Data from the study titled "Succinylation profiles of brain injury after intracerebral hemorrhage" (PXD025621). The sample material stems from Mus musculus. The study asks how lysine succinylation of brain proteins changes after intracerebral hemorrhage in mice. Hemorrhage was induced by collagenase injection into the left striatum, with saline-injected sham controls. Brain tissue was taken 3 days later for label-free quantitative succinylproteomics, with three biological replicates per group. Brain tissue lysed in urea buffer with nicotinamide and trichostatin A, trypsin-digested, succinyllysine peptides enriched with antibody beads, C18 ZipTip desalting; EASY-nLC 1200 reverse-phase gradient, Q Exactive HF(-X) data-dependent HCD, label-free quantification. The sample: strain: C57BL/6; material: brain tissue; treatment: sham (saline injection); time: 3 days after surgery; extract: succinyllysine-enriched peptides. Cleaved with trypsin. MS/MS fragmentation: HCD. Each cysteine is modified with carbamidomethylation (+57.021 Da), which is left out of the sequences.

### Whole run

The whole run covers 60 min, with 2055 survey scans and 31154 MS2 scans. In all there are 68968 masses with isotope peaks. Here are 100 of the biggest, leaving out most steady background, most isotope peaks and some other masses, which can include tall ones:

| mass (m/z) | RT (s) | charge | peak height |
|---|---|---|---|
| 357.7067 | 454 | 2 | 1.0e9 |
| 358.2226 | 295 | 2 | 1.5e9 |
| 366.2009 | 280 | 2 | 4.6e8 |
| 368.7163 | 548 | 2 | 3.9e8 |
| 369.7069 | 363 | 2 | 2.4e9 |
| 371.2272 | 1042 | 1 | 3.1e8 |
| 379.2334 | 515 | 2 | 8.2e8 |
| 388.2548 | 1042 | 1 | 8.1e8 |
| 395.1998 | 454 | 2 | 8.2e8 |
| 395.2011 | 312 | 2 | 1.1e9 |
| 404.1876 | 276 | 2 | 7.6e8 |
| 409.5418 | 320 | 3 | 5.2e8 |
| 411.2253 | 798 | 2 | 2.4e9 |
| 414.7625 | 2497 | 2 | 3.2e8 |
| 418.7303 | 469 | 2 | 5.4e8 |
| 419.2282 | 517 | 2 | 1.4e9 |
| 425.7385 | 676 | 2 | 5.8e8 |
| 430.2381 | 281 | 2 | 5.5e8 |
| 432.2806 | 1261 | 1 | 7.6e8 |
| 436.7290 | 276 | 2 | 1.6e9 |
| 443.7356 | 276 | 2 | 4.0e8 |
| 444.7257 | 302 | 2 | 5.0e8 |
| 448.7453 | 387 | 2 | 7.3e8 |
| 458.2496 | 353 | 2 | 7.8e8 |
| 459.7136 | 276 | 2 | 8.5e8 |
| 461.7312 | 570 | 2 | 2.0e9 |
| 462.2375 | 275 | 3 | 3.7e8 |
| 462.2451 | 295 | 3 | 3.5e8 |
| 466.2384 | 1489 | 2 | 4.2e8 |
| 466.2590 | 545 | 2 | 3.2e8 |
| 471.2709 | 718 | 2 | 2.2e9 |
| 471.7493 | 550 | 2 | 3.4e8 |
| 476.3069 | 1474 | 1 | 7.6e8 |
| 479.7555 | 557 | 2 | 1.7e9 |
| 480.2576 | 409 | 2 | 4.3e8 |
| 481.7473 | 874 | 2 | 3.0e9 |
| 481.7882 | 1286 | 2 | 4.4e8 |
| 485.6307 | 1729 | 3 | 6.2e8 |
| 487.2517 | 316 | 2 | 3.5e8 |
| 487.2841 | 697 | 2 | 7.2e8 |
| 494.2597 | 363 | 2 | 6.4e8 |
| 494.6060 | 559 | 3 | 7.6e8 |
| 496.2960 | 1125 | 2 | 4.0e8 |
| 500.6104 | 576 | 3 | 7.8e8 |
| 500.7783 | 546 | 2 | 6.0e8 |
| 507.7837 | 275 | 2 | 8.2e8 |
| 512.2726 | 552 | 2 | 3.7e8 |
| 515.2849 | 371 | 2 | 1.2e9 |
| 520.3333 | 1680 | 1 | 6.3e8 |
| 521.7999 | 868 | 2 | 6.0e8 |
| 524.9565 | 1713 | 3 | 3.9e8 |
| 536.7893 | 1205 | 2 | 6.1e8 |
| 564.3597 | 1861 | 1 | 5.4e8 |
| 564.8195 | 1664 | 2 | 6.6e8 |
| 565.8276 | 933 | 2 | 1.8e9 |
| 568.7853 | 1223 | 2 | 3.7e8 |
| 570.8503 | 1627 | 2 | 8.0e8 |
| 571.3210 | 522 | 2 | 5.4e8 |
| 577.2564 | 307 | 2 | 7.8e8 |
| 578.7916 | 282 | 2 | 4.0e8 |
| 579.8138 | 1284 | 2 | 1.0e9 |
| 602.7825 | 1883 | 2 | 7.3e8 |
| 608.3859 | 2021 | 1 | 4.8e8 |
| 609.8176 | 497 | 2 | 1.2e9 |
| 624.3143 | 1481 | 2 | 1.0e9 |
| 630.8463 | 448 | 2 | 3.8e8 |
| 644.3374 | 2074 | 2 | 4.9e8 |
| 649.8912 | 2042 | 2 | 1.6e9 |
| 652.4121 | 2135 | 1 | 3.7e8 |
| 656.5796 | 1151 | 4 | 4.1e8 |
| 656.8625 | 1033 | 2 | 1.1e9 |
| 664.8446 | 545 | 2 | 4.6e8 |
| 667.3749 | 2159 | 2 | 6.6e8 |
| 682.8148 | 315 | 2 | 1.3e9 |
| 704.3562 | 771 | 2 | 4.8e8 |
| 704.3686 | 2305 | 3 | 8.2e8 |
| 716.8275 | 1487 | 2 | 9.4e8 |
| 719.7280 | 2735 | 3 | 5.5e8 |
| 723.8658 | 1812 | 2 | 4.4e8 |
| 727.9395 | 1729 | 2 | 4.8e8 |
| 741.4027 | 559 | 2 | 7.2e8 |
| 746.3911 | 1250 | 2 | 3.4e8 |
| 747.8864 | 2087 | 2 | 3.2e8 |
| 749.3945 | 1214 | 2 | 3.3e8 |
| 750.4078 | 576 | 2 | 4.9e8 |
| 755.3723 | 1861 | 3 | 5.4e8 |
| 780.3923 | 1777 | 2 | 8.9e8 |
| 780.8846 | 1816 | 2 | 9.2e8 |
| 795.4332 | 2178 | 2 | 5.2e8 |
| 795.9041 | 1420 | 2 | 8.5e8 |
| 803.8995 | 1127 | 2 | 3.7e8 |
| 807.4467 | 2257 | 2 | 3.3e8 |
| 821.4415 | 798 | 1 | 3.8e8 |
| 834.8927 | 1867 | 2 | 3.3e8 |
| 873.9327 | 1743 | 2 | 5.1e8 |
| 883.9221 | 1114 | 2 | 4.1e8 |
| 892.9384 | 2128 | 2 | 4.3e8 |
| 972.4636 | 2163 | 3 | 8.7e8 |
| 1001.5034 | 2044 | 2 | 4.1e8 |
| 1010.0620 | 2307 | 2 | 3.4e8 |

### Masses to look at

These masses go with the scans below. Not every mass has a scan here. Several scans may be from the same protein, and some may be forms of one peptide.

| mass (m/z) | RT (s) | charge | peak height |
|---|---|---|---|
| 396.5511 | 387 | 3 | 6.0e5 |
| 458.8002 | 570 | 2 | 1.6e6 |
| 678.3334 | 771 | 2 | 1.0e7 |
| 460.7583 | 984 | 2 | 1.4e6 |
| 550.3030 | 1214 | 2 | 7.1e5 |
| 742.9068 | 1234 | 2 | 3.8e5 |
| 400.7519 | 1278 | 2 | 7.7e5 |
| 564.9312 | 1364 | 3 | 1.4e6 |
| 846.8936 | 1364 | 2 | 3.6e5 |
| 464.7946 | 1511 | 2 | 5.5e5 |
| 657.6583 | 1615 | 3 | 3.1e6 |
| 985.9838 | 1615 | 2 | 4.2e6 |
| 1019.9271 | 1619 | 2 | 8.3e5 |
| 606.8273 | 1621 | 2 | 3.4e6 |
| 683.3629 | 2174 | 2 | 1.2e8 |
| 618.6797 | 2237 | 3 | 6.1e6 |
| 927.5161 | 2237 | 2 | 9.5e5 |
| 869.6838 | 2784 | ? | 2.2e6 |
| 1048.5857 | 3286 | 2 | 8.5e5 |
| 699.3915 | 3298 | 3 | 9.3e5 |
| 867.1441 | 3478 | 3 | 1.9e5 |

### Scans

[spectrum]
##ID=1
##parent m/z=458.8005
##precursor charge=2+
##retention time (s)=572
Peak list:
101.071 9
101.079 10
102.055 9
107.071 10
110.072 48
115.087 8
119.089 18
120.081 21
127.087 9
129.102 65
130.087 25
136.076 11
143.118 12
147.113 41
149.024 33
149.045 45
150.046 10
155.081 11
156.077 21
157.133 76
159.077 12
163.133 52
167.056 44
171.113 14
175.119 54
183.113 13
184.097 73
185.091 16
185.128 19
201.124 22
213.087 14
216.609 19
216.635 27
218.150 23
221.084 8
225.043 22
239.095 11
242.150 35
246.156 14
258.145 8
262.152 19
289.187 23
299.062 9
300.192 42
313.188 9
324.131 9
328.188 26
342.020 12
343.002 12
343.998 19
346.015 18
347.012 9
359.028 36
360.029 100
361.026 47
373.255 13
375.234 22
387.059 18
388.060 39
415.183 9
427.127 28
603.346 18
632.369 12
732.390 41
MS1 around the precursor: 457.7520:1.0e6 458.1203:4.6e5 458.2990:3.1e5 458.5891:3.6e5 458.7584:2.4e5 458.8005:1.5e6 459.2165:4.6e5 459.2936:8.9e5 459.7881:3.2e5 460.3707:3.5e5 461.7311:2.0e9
Plausible peptides: no confident match

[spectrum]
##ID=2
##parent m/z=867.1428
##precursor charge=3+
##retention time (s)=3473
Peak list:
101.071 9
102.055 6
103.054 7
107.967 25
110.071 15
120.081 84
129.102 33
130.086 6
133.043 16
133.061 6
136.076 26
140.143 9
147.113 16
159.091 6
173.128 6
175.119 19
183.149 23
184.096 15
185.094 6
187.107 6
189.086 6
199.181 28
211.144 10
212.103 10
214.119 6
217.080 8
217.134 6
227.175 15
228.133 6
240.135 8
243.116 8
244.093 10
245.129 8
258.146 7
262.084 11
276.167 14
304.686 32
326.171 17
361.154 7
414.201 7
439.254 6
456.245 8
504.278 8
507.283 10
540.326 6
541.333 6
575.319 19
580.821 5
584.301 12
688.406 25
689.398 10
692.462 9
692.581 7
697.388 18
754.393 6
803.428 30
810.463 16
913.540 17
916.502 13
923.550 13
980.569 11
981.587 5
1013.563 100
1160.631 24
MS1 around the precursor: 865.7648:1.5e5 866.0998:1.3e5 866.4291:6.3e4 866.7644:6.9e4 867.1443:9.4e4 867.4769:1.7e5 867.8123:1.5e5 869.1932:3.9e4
Plausible peptides:
* LIN(deam)GGIAGLIGVTCVFPIDLAK(succ)TR: low, 40%
* another sequence or form: low, 60%
Source protein: Mitochondrial glutamate carrier 1 (Slc25a22, Q9D6M3), if the peptide is right
Peak identities:
120.081 imm(F)
133.043 imm(C(cam))
175.119 y1
183.149 PI-CO internal
199.181 a2
211.144 PI internal
217.134 FP-CO internal
227.175 b2
228.133 GGI internal
240.135 GVT-H2O internal
245.129 FP internal
258.146 GVT internal
262.084 TC internal
276.167 y2
326.171 PID internal
361.154 VTC internal
439.254 PIDL internal
456.245 b5
504.278 y3
507.283 y8^2
575.319 y4
580.821 y9^2
688.406 y5
697.388 b8
803.428 y6
810.463 b9
916.502 y7
923.550 b10
980.569 b11
1013.563 y8
1160.631 y9

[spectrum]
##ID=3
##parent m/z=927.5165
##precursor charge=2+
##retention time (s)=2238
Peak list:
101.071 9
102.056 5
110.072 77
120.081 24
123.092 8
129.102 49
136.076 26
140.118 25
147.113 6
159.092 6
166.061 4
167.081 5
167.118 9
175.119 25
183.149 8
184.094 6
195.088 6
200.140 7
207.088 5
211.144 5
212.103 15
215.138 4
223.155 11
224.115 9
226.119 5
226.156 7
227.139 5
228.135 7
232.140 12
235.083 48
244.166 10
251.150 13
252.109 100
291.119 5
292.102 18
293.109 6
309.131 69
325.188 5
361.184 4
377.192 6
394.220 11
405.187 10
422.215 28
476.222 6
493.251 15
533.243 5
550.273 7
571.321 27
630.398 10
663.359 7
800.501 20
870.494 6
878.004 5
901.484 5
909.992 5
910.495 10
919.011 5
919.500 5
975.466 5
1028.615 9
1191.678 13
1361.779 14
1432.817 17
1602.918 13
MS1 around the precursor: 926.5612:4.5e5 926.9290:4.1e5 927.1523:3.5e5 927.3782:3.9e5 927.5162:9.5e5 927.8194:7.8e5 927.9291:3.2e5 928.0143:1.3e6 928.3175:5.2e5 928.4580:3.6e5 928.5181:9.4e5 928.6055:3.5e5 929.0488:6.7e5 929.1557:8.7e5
Plausible peptides:
* NHGIAGLYK(succ)GLGATLLR: high, 99%
Source protein: Mitochondrial glutamate carrier 1 (Slc25a22, Q9D6M3)
Peak identities:
110.072 imm(H)
136.076 imm(Y)
175.119 y1
195.088 HG internal
215.138 TL internal
224.115 a2
228.135 GLG internal
235.083 b2-NH3
252.109 b2
291.119 b3-H2O
292.102 b3-NH3
309.131 b3
394.220 a4
405.187 b4-NH3
422.215 b4
476.222 b5-NH3
493.251 b5
533.243 b6-NH3
550.273 b6
630.398 y6
663.359 b7
800.501 y8
870.494 y16^2
919.011 parent-NH3^2
1028.615 y9
1191.678 y10
1361.779 y12
1432.817 y13
1602.918 y15

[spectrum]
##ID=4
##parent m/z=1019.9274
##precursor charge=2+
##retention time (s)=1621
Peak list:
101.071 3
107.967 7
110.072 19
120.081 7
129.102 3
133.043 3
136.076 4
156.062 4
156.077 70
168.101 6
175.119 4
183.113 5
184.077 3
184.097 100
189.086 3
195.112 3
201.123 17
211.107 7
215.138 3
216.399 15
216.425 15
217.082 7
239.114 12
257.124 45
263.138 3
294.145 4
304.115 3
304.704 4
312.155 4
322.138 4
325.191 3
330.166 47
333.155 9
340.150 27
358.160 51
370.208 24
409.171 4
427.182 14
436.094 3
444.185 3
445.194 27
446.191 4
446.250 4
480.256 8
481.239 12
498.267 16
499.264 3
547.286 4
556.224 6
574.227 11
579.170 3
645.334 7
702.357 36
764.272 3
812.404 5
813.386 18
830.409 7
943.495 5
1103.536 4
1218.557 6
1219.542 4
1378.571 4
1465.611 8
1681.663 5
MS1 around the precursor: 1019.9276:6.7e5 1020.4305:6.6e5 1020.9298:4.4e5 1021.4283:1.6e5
Plausible peptides:
* K(succ)ESESCDCLQGFQLTH: fairly high, 90%
Source protein: Tubulin beta-2A chain (Tubb2a, Q7TMM9) (or a close relative)
Peak identities:
101.071 imm(Q)
110.072 imm(H)
120.081 imm(F)
133.043 imm(C(cam))
156.077 y1
189.086 ES-CO internal
201.123 a1
215.138 LT internal
217.082 ES internal
239.114 y2-H2O
257.124 y2
304.115 SES internal
330.166 a2
333.155 QGF internal
340.150 b2-H2O
358.160 b2
370.208 y3
427.182 b3-H2O
436.094 CDC internal
445.194 b3
480.256 y4-H2O
481.239 y4-NH3
498.267 y4
556.224 b4-H2O
574.227 b4
645.334 y5
702.357 y6
812.404 y7-H2O
813.386 y7-NH3
830.409 y7
943.495 y8
1103.536 y9
1218.557 y10
1378.571 y11
1465.611 y12
1681.663 y14

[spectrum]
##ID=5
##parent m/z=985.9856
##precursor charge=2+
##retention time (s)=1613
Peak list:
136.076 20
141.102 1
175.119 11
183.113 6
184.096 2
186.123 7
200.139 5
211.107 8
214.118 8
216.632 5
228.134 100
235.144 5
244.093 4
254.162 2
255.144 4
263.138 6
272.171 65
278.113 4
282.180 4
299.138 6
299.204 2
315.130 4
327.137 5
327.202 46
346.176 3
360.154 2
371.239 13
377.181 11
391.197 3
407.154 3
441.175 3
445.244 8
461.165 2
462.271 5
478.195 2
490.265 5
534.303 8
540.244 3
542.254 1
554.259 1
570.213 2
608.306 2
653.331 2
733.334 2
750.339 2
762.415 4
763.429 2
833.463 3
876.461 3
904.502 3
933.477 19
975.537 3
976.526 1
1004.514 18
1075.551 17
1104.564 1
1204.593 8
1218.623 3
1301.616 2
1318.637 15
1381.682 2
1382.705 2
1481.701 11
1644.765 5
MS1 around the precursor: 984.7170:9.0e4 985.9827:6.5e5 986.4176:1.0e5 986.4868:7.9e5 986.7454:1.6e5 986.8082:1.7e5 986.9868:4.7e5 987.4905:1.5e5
Plausible peptides:
* INVYYNEAAGNK(succ)YVPR: high, 99%
Source protein: Tubulin beta-2A chain (Tubb2a, Q7TMM9)
Peak identities:
136.076 imm(Y)
175.119 y1
186.123 NV-CO internal
200.139 a2
211.107 b2-NH3
214.118 NV internal
228.134 b2
235.144 VY-CO internal
244.093 NE internal
254.162 y2-H2O
255.144 y2-NH3
263.138 VY internal
272.171 y2
278.113 YN internal
299.204 a3
315.130 NEA internal
327.202 b3
371.239 y3
377.181 NVY internal
407.154 YNE internal
441.175 YYN internal
462.271 a4
478.195 YNEA internal
490.265 b4
534.303 y4
540.244 NVYY internal
653.331 b5
750.339 b6-NH3
762.415 y5
876.461 y6
933.477 y7
1004.514 y8
1075.551 y9
1204.593 y10
1301.616 y11-NH3
1318.637 y11
1481.701 y12
1644.765 y13

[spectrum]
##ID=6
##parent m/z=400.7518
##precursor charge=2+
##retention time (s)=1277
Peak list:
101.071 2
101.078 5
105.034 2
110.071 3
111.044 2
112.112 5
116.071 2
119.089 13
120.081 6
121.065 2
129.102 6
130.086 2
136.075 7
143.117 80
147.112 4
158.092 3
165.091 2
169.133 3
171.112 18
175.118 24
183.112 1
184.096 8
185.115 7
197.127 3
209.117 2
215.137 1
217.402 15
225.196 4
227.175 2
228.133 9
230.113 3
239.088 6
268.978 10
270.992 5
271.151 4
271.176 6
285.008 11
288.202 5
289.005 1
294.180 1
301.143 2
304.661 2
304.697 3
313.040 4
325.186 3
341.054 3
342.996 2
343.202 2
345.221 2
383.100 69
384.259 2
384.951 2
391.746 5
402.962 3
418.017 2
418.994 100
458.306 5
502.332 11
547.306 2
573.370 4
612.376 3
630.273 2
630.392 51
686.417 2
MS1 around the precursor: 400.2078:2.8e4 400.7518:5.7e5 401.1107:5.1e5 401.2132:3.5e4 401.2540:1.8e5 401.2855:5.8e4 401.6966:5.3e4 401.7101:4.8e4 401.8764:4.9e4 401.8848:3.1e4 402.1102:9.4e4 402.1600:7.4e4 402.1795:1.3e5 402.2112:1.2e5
Plausible peptides:
* GLGATLLR: medium, 75%
* another sequence or form: very low, 25%
Source protein: Mitochondrial glutamate carrier 1 (Slc25a22, Q9D6M3) (or a close relative), if the peptide is right
Peak identities:
143.117 a2
158.092 y1-NH3
171.112 b2
175.118 y1
228.133 b3
230.113 GAT internal
271.176 y2-NH3
288.202 y2
384.259 y3-NH3
391.746 parent-H2O^2
502.332 y4
573.370 y5
612.376 y6-H2O
630.392 y6

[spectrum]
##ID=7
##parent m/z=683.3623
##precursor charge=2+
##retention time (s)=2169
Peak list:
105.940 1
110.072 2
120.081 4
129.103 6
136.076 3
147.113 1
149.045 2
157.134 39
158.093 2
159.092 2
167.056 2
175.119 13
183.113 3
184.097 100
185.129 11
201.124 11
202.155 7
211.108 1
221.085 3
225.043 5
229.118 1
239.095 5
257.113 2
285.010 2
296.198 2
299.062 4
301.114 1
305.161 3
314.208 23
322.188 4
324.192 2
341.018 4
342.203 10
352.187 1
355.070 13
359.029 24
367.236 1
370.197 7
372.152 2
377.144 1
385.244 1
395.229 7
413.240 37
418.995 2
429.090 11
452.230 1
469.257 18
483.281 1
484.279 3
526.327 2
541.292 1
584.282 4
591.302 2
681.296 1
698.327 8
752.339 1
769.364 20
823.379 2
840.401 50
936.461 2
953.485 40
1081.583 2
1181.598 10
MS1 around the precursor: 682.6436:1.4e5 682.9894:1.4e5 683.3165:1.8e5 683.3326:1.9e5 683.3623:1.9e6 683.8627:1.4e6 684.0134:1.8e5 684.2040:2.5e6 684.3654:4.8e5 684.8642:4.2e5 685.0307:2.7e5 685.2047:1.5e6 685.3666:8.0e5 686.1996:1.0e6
Plausible peptides:
* AIK(succ)LAANDFFR: high, 99%
Source protein: Mitochondrial glutamate carrier 1 (Slc25a22, Q9D6M3)
Peak identities:
120.081 imm(F)
157.134 a2
158.093 y1-NH3
175.119 y1
185.129 b2
301.114 AND internal
305.161 y2-NH3
314.208 IK(succ)-CO internal
322.188 y2
342.203 IK(succ) internal
372.152 AAND internal
377.144 NDF internal
385.244 a3
395.229 b3-H2O
413.240 b3
452.230 y3-NH3
469.257 y3
484.279 K(succ)LAA internal
526.327 b4
584.282 y4
591.302 y9^2
681.296 y5-NH3
698.327 y5
752.339 y6-NH3
769.364 y6
823.379 y7-NH3
840.401 y7
936.461 y8-NH3
953.485 y8
1181.598 y9

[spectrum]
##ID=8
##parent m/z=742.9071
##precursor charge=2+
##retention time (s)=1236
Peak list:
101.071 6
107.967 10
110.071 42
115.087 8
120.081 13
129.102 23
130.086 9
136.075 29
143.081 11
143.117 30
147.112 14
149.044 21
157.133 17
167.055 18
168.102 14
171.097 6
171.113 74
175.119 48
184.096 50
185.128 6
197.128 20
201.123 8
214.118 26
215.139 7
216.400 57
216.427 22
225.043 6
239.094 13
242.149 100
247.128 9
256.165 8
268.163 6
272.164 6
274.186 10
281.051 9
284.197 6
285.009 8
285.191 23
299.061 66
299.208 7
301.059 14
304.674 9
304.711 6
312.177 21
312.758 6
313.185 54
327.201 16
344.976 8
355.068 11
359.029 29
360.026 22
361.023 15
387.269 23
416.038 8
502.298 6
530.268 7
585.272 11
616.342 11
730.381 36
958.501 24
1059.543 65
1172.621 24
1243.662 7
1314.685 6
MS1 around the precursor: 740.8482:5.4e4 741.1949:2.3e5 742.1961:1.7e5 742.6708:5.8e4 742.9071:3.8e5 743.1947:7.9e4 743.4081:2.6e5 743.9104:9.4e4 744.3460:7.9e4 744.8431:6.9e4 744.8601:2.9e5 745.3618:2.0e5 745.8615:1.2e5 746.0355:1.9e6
Plausible peptides:
* VAAAITK(succ)NNDLVR: high, 99%
Source protein: Tropomodulin-2 (Tmod2, Q9JKK7)
Peak identities:
115.087 AA-CO internal
143.081 AA internal
143.117 a2
157.133 AI-CO internal
171.113 b2
175.119 y1
185.128 AI internal
197.128 IT-H2O internal
214.118 AAA internal
215.139 IT internal
242.149 b3
256.165 AAI internal
274.186 y2
285.191 a4
313.185 b4
327.201 AAAI internal
387.269 y3
502.298 y4
530.268 y8^2
616.342 y5
730.381 y6
958.501 y7
1059.543 y8
1172.621 y9
1243.662 y10
1314.685 y11

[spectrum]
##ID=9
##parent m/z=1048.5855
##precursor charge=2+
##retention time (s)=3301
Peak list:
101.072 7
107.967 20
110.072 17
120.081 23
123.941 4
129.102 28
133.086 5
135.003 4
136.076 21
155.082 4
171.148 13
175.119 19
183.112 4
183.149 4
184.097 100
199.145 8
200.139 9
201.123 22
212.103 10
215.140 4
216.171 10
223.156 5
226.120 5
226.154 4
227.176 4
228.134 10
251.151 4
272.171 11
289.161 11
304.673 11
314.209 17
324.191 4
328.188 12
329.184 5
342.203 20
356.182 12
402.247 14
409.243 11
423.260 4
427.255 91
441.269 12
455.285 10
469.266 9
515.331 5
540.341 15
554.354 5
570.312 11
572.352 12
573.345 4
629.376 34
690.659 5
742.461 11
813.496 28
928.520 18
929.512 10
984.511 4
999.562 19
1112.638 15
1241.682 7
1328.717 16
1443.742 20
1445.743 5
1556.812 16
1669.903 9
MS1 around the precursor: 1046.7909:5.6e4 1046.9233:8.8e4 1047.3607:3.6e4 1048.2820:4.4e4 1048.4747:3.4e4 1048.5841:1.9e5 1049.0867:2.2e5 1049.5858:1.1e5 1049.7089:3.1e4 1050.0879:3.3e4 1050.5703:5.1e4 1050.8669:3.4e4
Plausible peptides:
* VVK(succ)LLDSELADALGGLLNR: high, 99%
Source protein: Methionine--tRNA ligase, mitochondrial (Mars2, Q499X9)
Peak identities:
171.148 a2
175.119 y1
199.145 b2
200.139 LN-CO internal
227.176 LL internal
228.134 LN internal
289.161 y2
314.209 K(succ)L-CO internal
328.188 VK(succ) internal
342.203 K(succ)L internal
402.247 y3
409.243 b3-H2O
427.255 b3
441.269 VK(succ)L internal
455.285 K(succ)LL internal
515.331 y4
540.341 b4
554.354 VK(succ)LL internal
570.312 K(succ)LLD internal
572.352 y5
629.376 y6
742.461 y7
813.496 y8
928.520 y9
984.511 b8
999.562 y10
1112.638 y11
1241.682 y12
1328.717 y13
1443.742 y14
1556.812 y15
1669.903 y16

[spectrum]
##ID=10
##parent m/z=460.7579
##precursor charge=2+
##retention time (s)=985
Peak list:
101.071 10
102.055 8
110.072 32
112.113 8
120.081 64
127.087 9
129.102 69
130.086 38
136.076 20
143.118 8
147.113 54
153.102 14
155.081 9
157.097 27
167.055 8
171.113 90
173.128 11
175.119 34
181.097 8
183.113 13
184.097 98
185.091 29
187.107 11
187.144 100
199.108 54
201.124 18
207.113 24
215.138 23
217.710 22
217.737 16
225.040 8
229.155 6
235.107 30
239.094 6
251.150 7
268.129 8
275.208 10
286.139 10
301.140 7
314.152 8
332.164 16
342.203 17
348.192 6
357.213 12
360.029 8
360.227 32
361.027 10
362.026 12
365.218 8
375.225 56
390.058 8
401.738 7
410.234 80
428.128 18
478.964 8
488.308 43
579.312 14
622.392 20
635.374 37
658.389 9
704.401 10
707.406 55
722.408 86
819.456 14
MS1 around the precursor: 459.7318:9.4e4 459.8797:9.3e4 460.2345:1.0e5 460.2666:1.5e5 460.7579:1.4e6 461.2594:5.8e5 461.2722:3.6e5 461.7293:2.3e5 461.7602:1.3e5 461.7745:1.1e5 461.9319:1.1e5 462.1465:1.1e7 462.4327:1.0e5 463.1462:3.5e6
Plausible peptides:
* TPSFLK(succ)K: high, 99%
Source protein: Alpha-adducin (Add1, Q9QYC0) (or a close relative)
Peak identities:
120.081 imm(F)
129.102 y1-H2O
130.086 y1-NH3
147.113 y1
157.097 PS-CO internal
171.113 a2
181.097 b2-H2O
185.091 PS internal
199.108 b2
207.113 SF-CO internal
235.107 SF internal
268.129 b3-H2O
286.139 b3
342.203 LK(succ) internal
348.192 SFL internal
357.213 y2-H2O
375.225 y2
410.234 y6^2
488.308 y3
635.374 y4
704.401 y5-H2O
722.408 y5
819.456 y6

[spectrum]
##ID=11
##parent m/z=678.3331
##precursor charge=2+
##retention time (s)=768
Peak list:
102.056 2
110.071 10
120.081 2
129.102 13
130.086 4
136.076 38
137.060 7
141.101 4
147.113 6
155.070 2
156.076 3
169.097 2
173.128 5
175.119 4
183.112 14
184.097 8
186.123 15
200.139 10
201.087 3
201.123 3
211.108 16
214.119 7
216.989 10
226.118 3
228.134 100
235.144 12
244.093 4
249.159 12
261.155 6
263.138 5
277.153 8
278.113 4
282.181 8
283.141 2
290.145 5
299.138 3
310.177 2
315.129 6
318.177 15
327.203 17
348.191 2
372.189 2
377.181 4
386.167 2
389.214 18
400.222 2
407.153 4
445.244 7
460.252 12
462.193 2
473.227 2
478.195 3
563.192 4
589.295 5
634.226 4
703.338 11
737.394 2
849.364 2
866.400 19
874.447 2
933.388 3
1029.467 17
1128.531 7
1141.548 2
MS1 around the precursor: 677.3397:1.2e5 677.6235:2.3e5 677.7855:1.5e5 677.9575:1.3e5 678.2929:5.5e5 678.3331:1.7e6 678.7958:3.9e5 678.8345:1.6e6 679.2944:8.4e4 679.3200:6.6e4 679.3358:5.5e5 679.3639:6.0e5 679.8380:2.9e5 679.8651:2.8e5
Compared with scan 5, the neutral mass is about 615.31 Da lighter. Recurring here: scan 5's b2 and b3. Shifted by that mass: scan 5's y5 to 147.113 (y1 here), y6 to 261.155 (y2 here), y7 to 318.177 (y3 here), y8 to 389.214 (y4 here), y9 to 460.252 (y5 here).
Plausible peptides:
* INVYYNEAAGNK: high, 99%
Source protein: Tubulin beta-2A chain (Tubb2a, Q7TMM9)
Peak identities:
102.056 imm(E)
129.102 y1-H2O
130.086 y1-NH3
136.076 imm(Y)
147.113 y1
186.123 NV-CO internal
200.139 a2
201.087 EA internal
211.108 b2-NH3
214.119 NV internal
228.134 b2
235.144 VY-CO internal
244.093 NE internal
261.155 y2
263.138 VY internal
278.113 YN internal
310.177 b3-NH3
315.129 NEA internal
318.177 y3
327.203 b3
372.189 y4-NH3
377.181 NVY internal
386.167 NEAA internal
389.214 y4
407.153 YNE internal
460.252 y5
478.195 YNEA internal
589.295 y6
703.338 y7
866.400 y8
1029.467 y9
1128.531 y10

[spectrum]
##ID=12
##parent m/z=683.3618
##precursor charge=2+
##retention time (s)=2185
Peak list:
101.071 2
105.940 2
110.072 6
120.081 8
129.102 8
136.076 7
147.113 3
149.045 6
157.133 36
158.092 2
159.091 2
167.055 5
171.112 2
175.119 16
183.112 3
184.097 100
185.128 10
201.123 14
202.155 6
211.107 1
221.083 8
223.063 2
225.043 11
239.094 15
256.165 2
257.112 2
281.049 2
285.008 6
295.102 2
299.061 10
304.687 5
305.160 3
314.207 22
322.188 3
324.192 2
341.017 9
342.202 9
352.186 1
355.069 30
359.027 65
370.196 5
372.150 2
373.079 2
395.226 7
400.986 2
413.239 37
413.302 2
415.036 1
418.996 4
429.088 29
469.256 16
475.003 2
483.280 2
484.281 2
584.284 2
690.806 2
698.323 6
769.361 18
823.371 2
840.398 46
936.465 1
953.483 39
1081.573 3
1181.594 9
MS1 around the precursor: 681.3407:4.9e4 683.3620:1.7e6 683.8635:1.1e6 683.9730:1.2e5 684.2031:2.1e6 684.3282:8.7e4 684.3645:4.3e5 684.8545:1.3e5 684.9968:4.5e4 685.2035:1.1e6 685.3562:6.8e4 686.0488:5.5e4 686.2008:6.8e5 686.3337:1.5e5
Same precursor as scan 7 and at about the same time. Shared peaks include scan 7's y2, y3, y4, y5, y6, y7, y8 and y9.
Plausible peptides:
* AIK(succ)LAANDFFR: high, 99%
Source protein: Mitochondrial glutamate carrier 1 (Slc25a22, Q9D6M3)
Peak identities:
120.081 imm(F)
157.133 a2
158.092 y1-NH3
175.119 y1
185.128 b2
256.165 LAA internal
305.160 y2-NH3
322.188 y2
372.150 AAND internal
395.226 b3-H2O
413.239 b3
469.256 y3
584.284 y4
698.323 y5
769.361 y6
823.371 y7-NH3
840.398 y7
936.465 y8-NH3
953.483 y8
1181.594 y9

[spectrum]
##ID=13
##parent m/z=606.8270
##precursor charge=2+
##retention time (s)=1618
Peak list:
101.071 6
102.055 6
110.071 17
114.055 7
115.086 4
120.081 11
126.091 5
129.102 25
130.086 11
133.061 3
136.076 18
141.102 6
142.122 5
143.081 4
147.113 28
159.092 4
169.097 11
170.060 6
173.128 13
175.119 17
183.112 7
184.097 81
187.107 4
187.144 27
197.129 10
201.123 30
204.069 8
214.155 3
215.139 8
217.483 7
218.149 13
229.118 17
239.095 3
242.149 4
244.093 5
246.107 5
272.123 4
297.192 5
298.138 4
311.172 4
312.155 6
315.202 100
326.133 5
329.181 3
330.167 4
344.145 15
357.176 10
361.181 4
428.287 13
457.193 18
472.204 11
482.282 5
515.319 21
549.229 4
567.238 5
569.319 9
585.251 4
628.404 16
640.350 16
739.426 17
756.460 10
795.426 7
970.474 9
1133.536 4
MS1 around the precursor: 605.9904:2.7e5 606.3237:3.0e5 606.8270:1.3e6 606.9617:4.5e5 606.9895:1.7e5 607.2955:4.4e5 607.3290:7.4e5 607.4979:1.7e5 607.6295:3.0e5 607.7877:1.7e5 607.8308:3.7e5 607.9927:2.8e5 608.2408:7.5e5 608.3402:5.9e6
Plausible peptides:
* (ac)-ADK(succ)QISLPAK: high, 99%
Source protein: Mitochondrial glutamate carrier 1 (Slc25a22, Q9D6M3)
Peak identities:
101.071 imm(Q)
114.055 b1
129.102 y1-H2O
130.086 y1-NH3
147.113 y1
201.123 y2-NH3
218.149 y2
297.192 y3-H2O
311.172 QIS-H2O internal
315.202 y3
329.181 QIS internal
428.287 y4
457.193 b3
472.204 DK(succ)Q internal
515.319 y5
567.238 b4-H2O
585.251 b4
628.404 y6
756.460 y7

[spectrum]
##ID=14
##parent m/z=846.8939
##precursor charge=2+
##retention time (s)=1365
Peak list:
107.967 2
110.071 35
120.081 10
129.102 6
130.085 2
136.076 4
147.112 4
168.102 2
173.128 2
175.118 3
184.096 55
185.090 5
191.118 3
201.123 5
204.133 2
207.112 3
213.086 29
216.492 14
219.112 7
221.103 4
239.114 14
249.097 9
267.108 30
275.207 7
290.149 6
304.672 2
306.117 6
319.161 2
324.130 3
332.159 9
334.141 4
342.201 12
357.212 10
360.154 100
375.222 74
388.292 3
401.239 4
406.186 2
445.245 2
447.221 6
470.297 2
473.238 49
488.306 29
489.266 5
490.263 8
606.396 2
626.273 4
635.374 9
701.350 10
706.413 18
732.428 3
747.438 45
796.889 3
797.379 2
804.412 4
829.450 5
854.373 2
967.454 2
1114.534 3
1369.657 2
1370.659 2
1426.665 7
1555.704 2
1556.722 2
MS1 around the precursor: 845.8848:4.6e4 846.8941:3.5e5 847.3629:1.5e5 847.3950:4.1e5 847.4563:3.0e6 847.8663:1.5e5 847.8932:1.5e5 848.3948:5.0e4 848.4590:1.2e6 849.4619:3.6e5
Plausible peptides:
* HEGPSAFLK(succ)GAYCR: high, 99%
Source protein: Mitochondrial glutamate carrier 1 (Slc25a22, Q9D6M3)
Peak identities:
110.071 imm(H)
120.081 imm(F)
136.076 imm(Y)
175.118 y1
239.114 a2
249.097 b2-H2O
267.108 b2
306.117 b3-H2O
324.130 b3
626.273 y5
854.373 y6
967.454 y7
1114.534 y8
1369.657 y11
1370.659 y11 iso1
1426.665 y12
1555.704 y13

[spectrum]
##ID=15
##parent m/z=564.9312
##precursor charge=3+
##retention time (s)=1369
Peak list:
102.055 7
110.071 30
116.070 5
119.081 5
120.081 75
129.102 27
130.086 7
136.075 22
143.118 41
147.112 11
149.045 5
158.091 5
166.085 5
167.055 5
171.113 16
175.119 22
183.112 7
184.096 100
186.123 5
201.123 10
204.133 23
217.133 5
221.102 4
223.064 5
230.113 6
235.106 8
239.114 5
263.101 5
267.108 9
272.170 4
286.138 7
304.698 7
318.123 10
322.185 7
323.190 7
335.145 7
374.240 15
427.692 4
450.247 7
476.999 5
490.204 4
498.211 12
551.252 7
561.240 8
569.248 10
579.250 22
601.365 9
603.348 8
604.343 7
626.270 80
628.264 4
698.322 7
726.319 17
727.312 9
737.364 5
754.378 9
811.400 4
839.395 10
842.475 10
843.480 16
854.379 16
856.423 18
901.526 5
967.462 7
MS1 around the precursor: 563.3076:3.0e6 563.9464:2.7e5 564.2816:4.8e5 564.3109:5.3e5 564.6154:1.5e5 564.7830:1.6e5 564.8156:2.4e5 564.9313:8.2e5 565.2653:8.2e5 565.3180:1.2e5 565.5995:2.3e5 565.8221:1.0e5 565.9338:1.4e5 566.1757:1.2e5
Same neutral mass as scan 14, at another charge and at about the same time. Shared peaks include scan 14's b2, y1, y5, y6 and y7.
Plausible peptides:
* HEGPSAFLK(succ)GAYCR: high, 99%
Source protein: Mitochondrial glutamate carrier 1 (Slc25a22, Q9D6M3)
Peak identities:
102.055 imm(E)
110.071 imm(H)
120.081 imm(F)
136.075 imm(Y)
158.091 y1-NH3
175.119 y1
235.106 AY internal
239.114 a2
267.108 b2
286.138 K(succ)G internal
318.123 y2-NH3
335.145 y2
427.692 y6^2
490.204 b5-H2O
498.211 y3
551.252 a6
561.240 b6-H2O
569.248 y4
579.250 b6
626.270 y5
698.322 a7
726.319 b7
839.395 b8
854.379 y6
967.462 y7

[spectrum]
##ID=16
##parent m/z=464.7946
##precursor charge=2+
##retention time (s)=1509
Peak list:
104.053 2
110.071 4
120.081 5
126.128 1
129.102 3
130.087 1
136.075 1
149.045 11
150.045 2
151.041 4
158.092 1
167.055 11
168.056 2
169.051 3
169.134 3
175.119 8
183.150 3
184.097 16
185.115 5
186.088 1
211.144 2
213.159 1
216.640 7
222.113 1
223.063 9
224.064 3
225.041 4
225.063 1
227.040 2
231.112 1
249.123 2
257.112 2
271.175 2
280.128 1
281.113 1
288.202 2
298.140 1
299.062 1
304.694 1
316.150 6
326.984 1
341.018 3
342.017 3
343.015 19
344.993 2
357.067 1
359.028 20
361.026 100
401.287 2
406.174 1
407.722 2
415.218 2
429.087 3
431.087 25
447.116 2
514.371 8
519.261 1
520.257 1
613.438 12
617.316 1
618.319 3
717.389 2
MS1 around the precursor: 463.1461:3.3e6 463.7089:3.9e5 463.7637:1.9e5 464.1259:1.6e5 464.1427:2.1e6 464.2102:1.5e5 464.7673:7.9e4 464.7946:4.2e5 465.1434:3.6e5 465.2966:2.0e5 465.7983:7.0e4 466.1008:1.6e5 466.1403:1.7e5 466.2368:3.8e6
Plausible peptides:
* SK(succ)VLILR: fairly high, 90%
Source protein: Alpha-adducin (Add1, Q9QYC0)
Peak identities:
158.092 y1-NH3
175.119 y1
271.175 y2-NH3
288.202 y2
298.140 b2-H2O
316.150 b2
401.287 y3
415.218 b3
514.371 y4
613.438 y5

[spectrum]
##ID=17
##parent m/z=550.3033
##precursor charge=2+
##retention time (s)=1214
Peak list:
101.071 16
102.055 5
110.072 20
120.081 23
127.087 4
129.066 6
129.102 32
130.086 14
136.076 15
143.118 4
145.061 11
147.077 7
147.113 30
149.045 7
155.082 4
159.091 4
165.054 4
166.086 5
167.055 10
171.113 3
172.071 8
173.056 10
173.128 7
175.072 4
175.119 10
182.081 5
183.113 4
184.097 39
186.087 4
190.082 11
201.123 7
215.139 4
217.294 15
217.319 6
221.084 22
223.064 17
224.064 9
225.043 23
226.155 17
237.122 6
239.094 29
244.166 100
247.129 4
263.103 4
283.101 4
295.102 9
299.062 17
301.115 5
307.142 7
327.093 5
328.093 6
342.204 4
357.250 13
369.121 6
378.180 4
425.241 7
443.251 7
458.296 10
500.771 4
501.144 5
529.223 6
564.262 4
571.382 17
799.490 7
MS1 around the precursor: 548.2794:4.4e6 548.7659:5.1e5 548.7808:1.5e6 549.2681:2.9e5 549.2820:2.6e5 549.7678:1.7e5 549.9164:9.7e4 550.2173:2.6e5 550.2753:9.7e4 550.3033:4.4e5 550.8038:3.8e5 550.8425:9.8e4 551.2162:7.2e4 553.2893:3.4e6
Plausible peptides:
* DGQK(succ)LTLPK: high, 99%
Source protein: Mitochondrial glutamate carrier 1 (Slc25a22, Q9D6M3)
Peak identities:
101.071 imm(Q)
129.102 y1-H2O
130.086 y1-NH3
145.061 a2
147.113 y1
173.056 b2
226.155 y2-H2O
244.166 y2
283.101 b3-H2O
301.115 b3
357.250 y3
425.241 K(succ)LT-H2O internal
443.251 K(succ)LT internal
458.296 y4
529.223 b4
571.382 y5
799.490 y6

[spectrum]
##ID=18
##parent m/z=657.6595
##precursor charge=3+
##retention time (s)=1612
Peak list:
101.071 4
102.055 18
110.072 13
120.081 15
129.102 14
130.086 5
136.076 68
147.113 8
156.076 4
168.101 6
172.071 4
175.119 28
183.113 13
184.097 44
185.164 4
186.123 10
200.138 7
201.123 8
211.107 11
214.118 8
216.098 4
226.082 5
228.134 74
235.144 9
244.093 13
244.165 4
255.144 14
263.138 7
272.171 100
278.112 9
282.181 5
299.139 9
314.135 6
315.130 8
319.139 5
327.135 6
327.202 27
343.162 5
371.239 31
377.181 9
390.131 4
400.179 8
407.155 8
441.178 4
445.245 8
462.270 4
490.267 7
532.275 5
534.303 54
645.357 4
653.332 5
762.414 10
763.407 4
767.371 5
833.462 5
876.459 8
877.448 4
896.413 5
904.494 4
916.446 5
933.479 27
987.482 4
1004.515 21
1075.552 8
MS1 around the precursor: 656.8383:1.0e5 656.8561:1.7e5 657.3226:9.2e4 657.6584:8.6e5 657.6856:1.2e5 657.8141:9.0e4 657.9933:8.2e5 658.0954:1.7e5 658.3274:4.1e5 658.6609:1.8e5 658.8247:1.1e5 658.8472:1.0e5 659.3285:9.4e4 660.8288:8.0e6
The same neutral mass as scan 5, in a different charge state and at about the same time. Shared peaks include scan 5's y2, y3, y4, y5, y6, y7, y8 and y9.
Plausible peptides:
* INVYYNEAAGNK(succ)YVPR: high, 99%
Source protein: Tubulin beta-2A chain (Tubb2a, Q7TMM9)
Peak identities:
102.055 imm(E)
136.076 imm(Y)
172.071 GN internal
175.119 y1
186.123 y3^2
200.138 a2
211.107 b2-NH3
214.118 NV internal
216.098 NE-CO internal
226.082 NE-H2O internal
228.134 b2
235.144 VY-CO internal
244.093 NE internal
255.144 y2-NH3
263.138 VY internal
272.171 y2
278.112 YN internal
299.139 YY-CO internal
315.130 NEA internal
327.135 YY internal
327.202 b3
343.162 NK(succ) internal
371.239 y3
377.181 NVY internal
400.179 GNK(succ) internal
407.155 YNE internal
441.178 YYN internal
462.270 a4
490.267 b4
534.303 y4
653.332 b5
762.414 y5
767.371 b6
876.459 y6
896.413 b7
916.446 y7-NH3
933.479 y7
987.482 y8-NH3
1004.515 y8
1075.552 y9

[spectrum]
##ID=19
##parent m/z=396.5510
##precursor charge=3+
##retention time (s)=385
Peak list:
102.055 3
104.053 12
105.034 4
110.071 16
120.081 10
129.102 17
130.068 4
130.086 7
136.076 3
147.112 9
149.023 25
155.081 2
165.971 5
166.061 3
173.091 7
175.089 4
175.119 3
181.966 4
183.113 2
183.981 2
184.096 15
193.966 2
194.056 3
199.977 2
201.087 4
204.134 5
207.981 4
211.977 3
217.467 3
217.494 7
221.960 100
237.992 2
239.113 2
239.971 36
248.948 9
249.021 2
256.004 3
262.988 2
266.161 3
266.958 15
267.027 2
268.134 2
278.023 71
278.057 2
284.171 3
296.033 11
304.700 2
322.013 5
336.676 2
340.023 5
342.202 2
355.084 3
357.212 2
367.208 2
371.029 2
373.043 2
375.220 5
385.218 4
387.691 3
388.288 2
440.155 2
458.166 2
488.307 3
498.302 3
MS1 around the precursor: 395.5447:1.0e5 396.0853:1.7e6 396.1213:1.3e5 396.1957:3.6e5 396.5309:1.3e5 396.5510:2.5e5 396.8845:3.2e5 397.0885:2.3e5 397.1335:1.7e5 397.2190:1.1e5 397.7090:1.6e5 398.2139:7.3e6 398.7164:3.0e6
Plausible peptides: no peptide assigned

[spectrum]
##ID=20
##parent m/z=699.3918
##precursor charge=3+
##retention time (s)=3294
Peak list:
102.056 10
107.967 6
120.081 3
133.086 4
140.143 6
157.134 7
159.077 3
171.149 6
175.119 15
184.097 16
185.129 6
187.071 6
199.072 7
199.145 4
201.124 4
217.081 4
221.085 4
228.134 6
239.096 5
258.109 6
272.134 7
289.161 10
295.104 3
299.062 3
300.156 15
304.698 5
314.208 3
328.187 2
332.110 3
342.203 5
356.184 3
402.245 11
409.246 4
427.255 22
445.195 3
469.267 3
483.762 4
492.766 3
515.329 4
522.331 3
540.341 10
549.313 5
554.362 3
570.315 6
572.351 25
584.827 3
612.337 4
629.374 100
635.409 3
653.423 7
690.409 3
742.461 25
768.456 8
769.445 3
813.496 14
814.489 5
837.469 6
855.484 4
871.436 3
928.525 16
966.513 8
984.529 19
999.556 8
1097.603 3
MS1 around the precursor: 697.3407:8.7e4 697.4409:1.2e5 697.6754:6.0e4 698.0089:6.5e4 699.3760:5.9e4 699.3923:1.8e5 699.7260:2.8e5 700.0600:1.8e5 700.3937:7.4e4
Same neutral mass as scan 9, at another charge and at about the same time. The peaks in common include that scan's y3, y4, y5, y6, y7, y8, y9 and y10.
Plausible peptides:
* VVK(succ)LLDSELADALGGLLNR: high, 99%
Source protein: Methionine--tRNA ligase, mitochondrial (Mars2, Q499X9)
Peak identities:
102.056 imm(E)
157.134 LA-CO internal
159.077 AD-CO internal
171.149 a2
175.119 y1
185.129 LA internal
187.071 AD internal
199.072 SE-H2O internal
199.145 b2
217.081 SE internal
228.134 LN internal
258.109 ADA internal
272.134 y2-NH3
289.161 y2
300.156 LAD internal
314.208 K(succ)L-CO internal
328.187 VK(succ) internal
332.110 DSE internal
342.203 K(succ)L internal
402.245 y3
409.246 b3-H2O
427.255 b3
445.195 LDSE internal
483.762 b8-H2O^2
492.766 b8^2
515.329 y4
522.331 b4-H2O
540.341 b4
549.313 b9^2
570.315 K(succ)LLD internal
572.351 y5
584.827 b10^2
629.374 y6
635.409 b5-H2O
653.423 b5
742.461 y7
768.456 b6
813.496 y8
837.469 b7-H2O
855.484 b7
928.525 y9
966.513 b8-H2O
984.529 b8
999.556 y10
1097.603 b9

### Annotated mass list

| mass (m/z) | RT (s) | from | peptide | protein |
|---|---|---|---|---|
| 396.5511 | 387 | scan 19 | no label | - |
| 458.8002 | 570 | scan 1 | no label | - |
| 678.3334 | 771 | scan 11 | INVYYNEAAGNK | Tubb2a |
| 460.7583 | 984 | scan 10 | TPSFLK(succ)K | Add1 (or a close relative) |
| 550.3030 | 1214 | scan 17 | DGQK(succ)LTLPK | Slc25a22 |
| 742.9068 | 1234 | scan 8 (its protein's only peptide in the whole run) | VAAAITK(succ)NNDLVR | Tmod2 (rests on one peptide) |
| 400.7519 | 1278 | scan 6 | GLGATLLR (uncertain) | Slc25a22 (or a close relative), if the peptide is right |
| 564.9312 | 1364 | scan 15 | HEGPSAFLK(succ)GAYCR | Slc25a22 |
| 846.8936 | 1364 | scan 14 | HEGPSAFLK(succ)GAYCR | Slc25a22 |
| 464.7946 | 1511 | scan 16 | SK(succ)VLILR | Add1 |
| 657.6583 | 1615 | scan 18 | INVYYNEAAGNK(succ)YVPR | Tubb2a |
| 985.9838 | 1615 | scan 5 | INVYYNEAAGNK(succ)YVPR | Tubb2a |
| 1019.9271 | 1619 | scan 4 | K(succ)ESESCDCLQGFQLTH | Tubb2a (or a close relative) |
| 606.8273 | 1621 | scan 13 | (ac)-ADK(succ)QISLPAK | Slc25a22 |
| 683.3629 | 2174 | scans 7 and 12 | AIK(succ)LAANDFFR | Slc25a22 |
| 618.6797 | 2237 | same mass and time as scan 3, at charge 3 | NHGIAGLYK(succ)GLGATLLR | Slc25a22 |
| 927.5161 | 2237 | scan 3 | NHGIAGLYK(succ)GLGATLLR | Slc25a22 |
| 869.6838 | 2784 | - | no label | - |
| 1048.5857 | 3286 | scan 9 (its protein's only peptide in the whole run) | VVK(succ)LLDSELADALGGLLNR | Mars2 (rests on one peptide) |
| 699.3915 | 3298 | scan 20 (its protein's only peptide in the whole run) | VVK(succ)LLDSELADALGGLLNR | Mars2 (rests on one peptide) |
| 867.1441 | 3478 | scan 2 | LIN(deam)GGIAGLIGVTCVFPIDLAK(succ)TR (only a guess) | Slc25a22, if the peptide is right |

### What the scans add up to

- Scans 3, 7, 12, 13, 14, 15 and 17: 5 peptides of Mitochondrial glutamate carrier 1 (Slc25a22, Q9D6M3). These scans cover residues 2-11, 81-91, 97-105, 180-196 and 278-291 of its 323 residues. Scans 2 and 6 may belong here too.
- Scans 4, 5, 11 and 18: 3 peptides of Tubulin beta-2A chain (Tubb2a, Q7TMM9). These scans cover residues 47-62 and 122-137 of its 445 residues. 1 of the peptides could also come from a close relative.
- Scans 10 and 16: 2 peptides of Alpha-adducin (Add1, Q9QYC0). These scans cover residues 294-300 and 722-728 of its 735 residues. 1 of the peptides could also come from a close relative.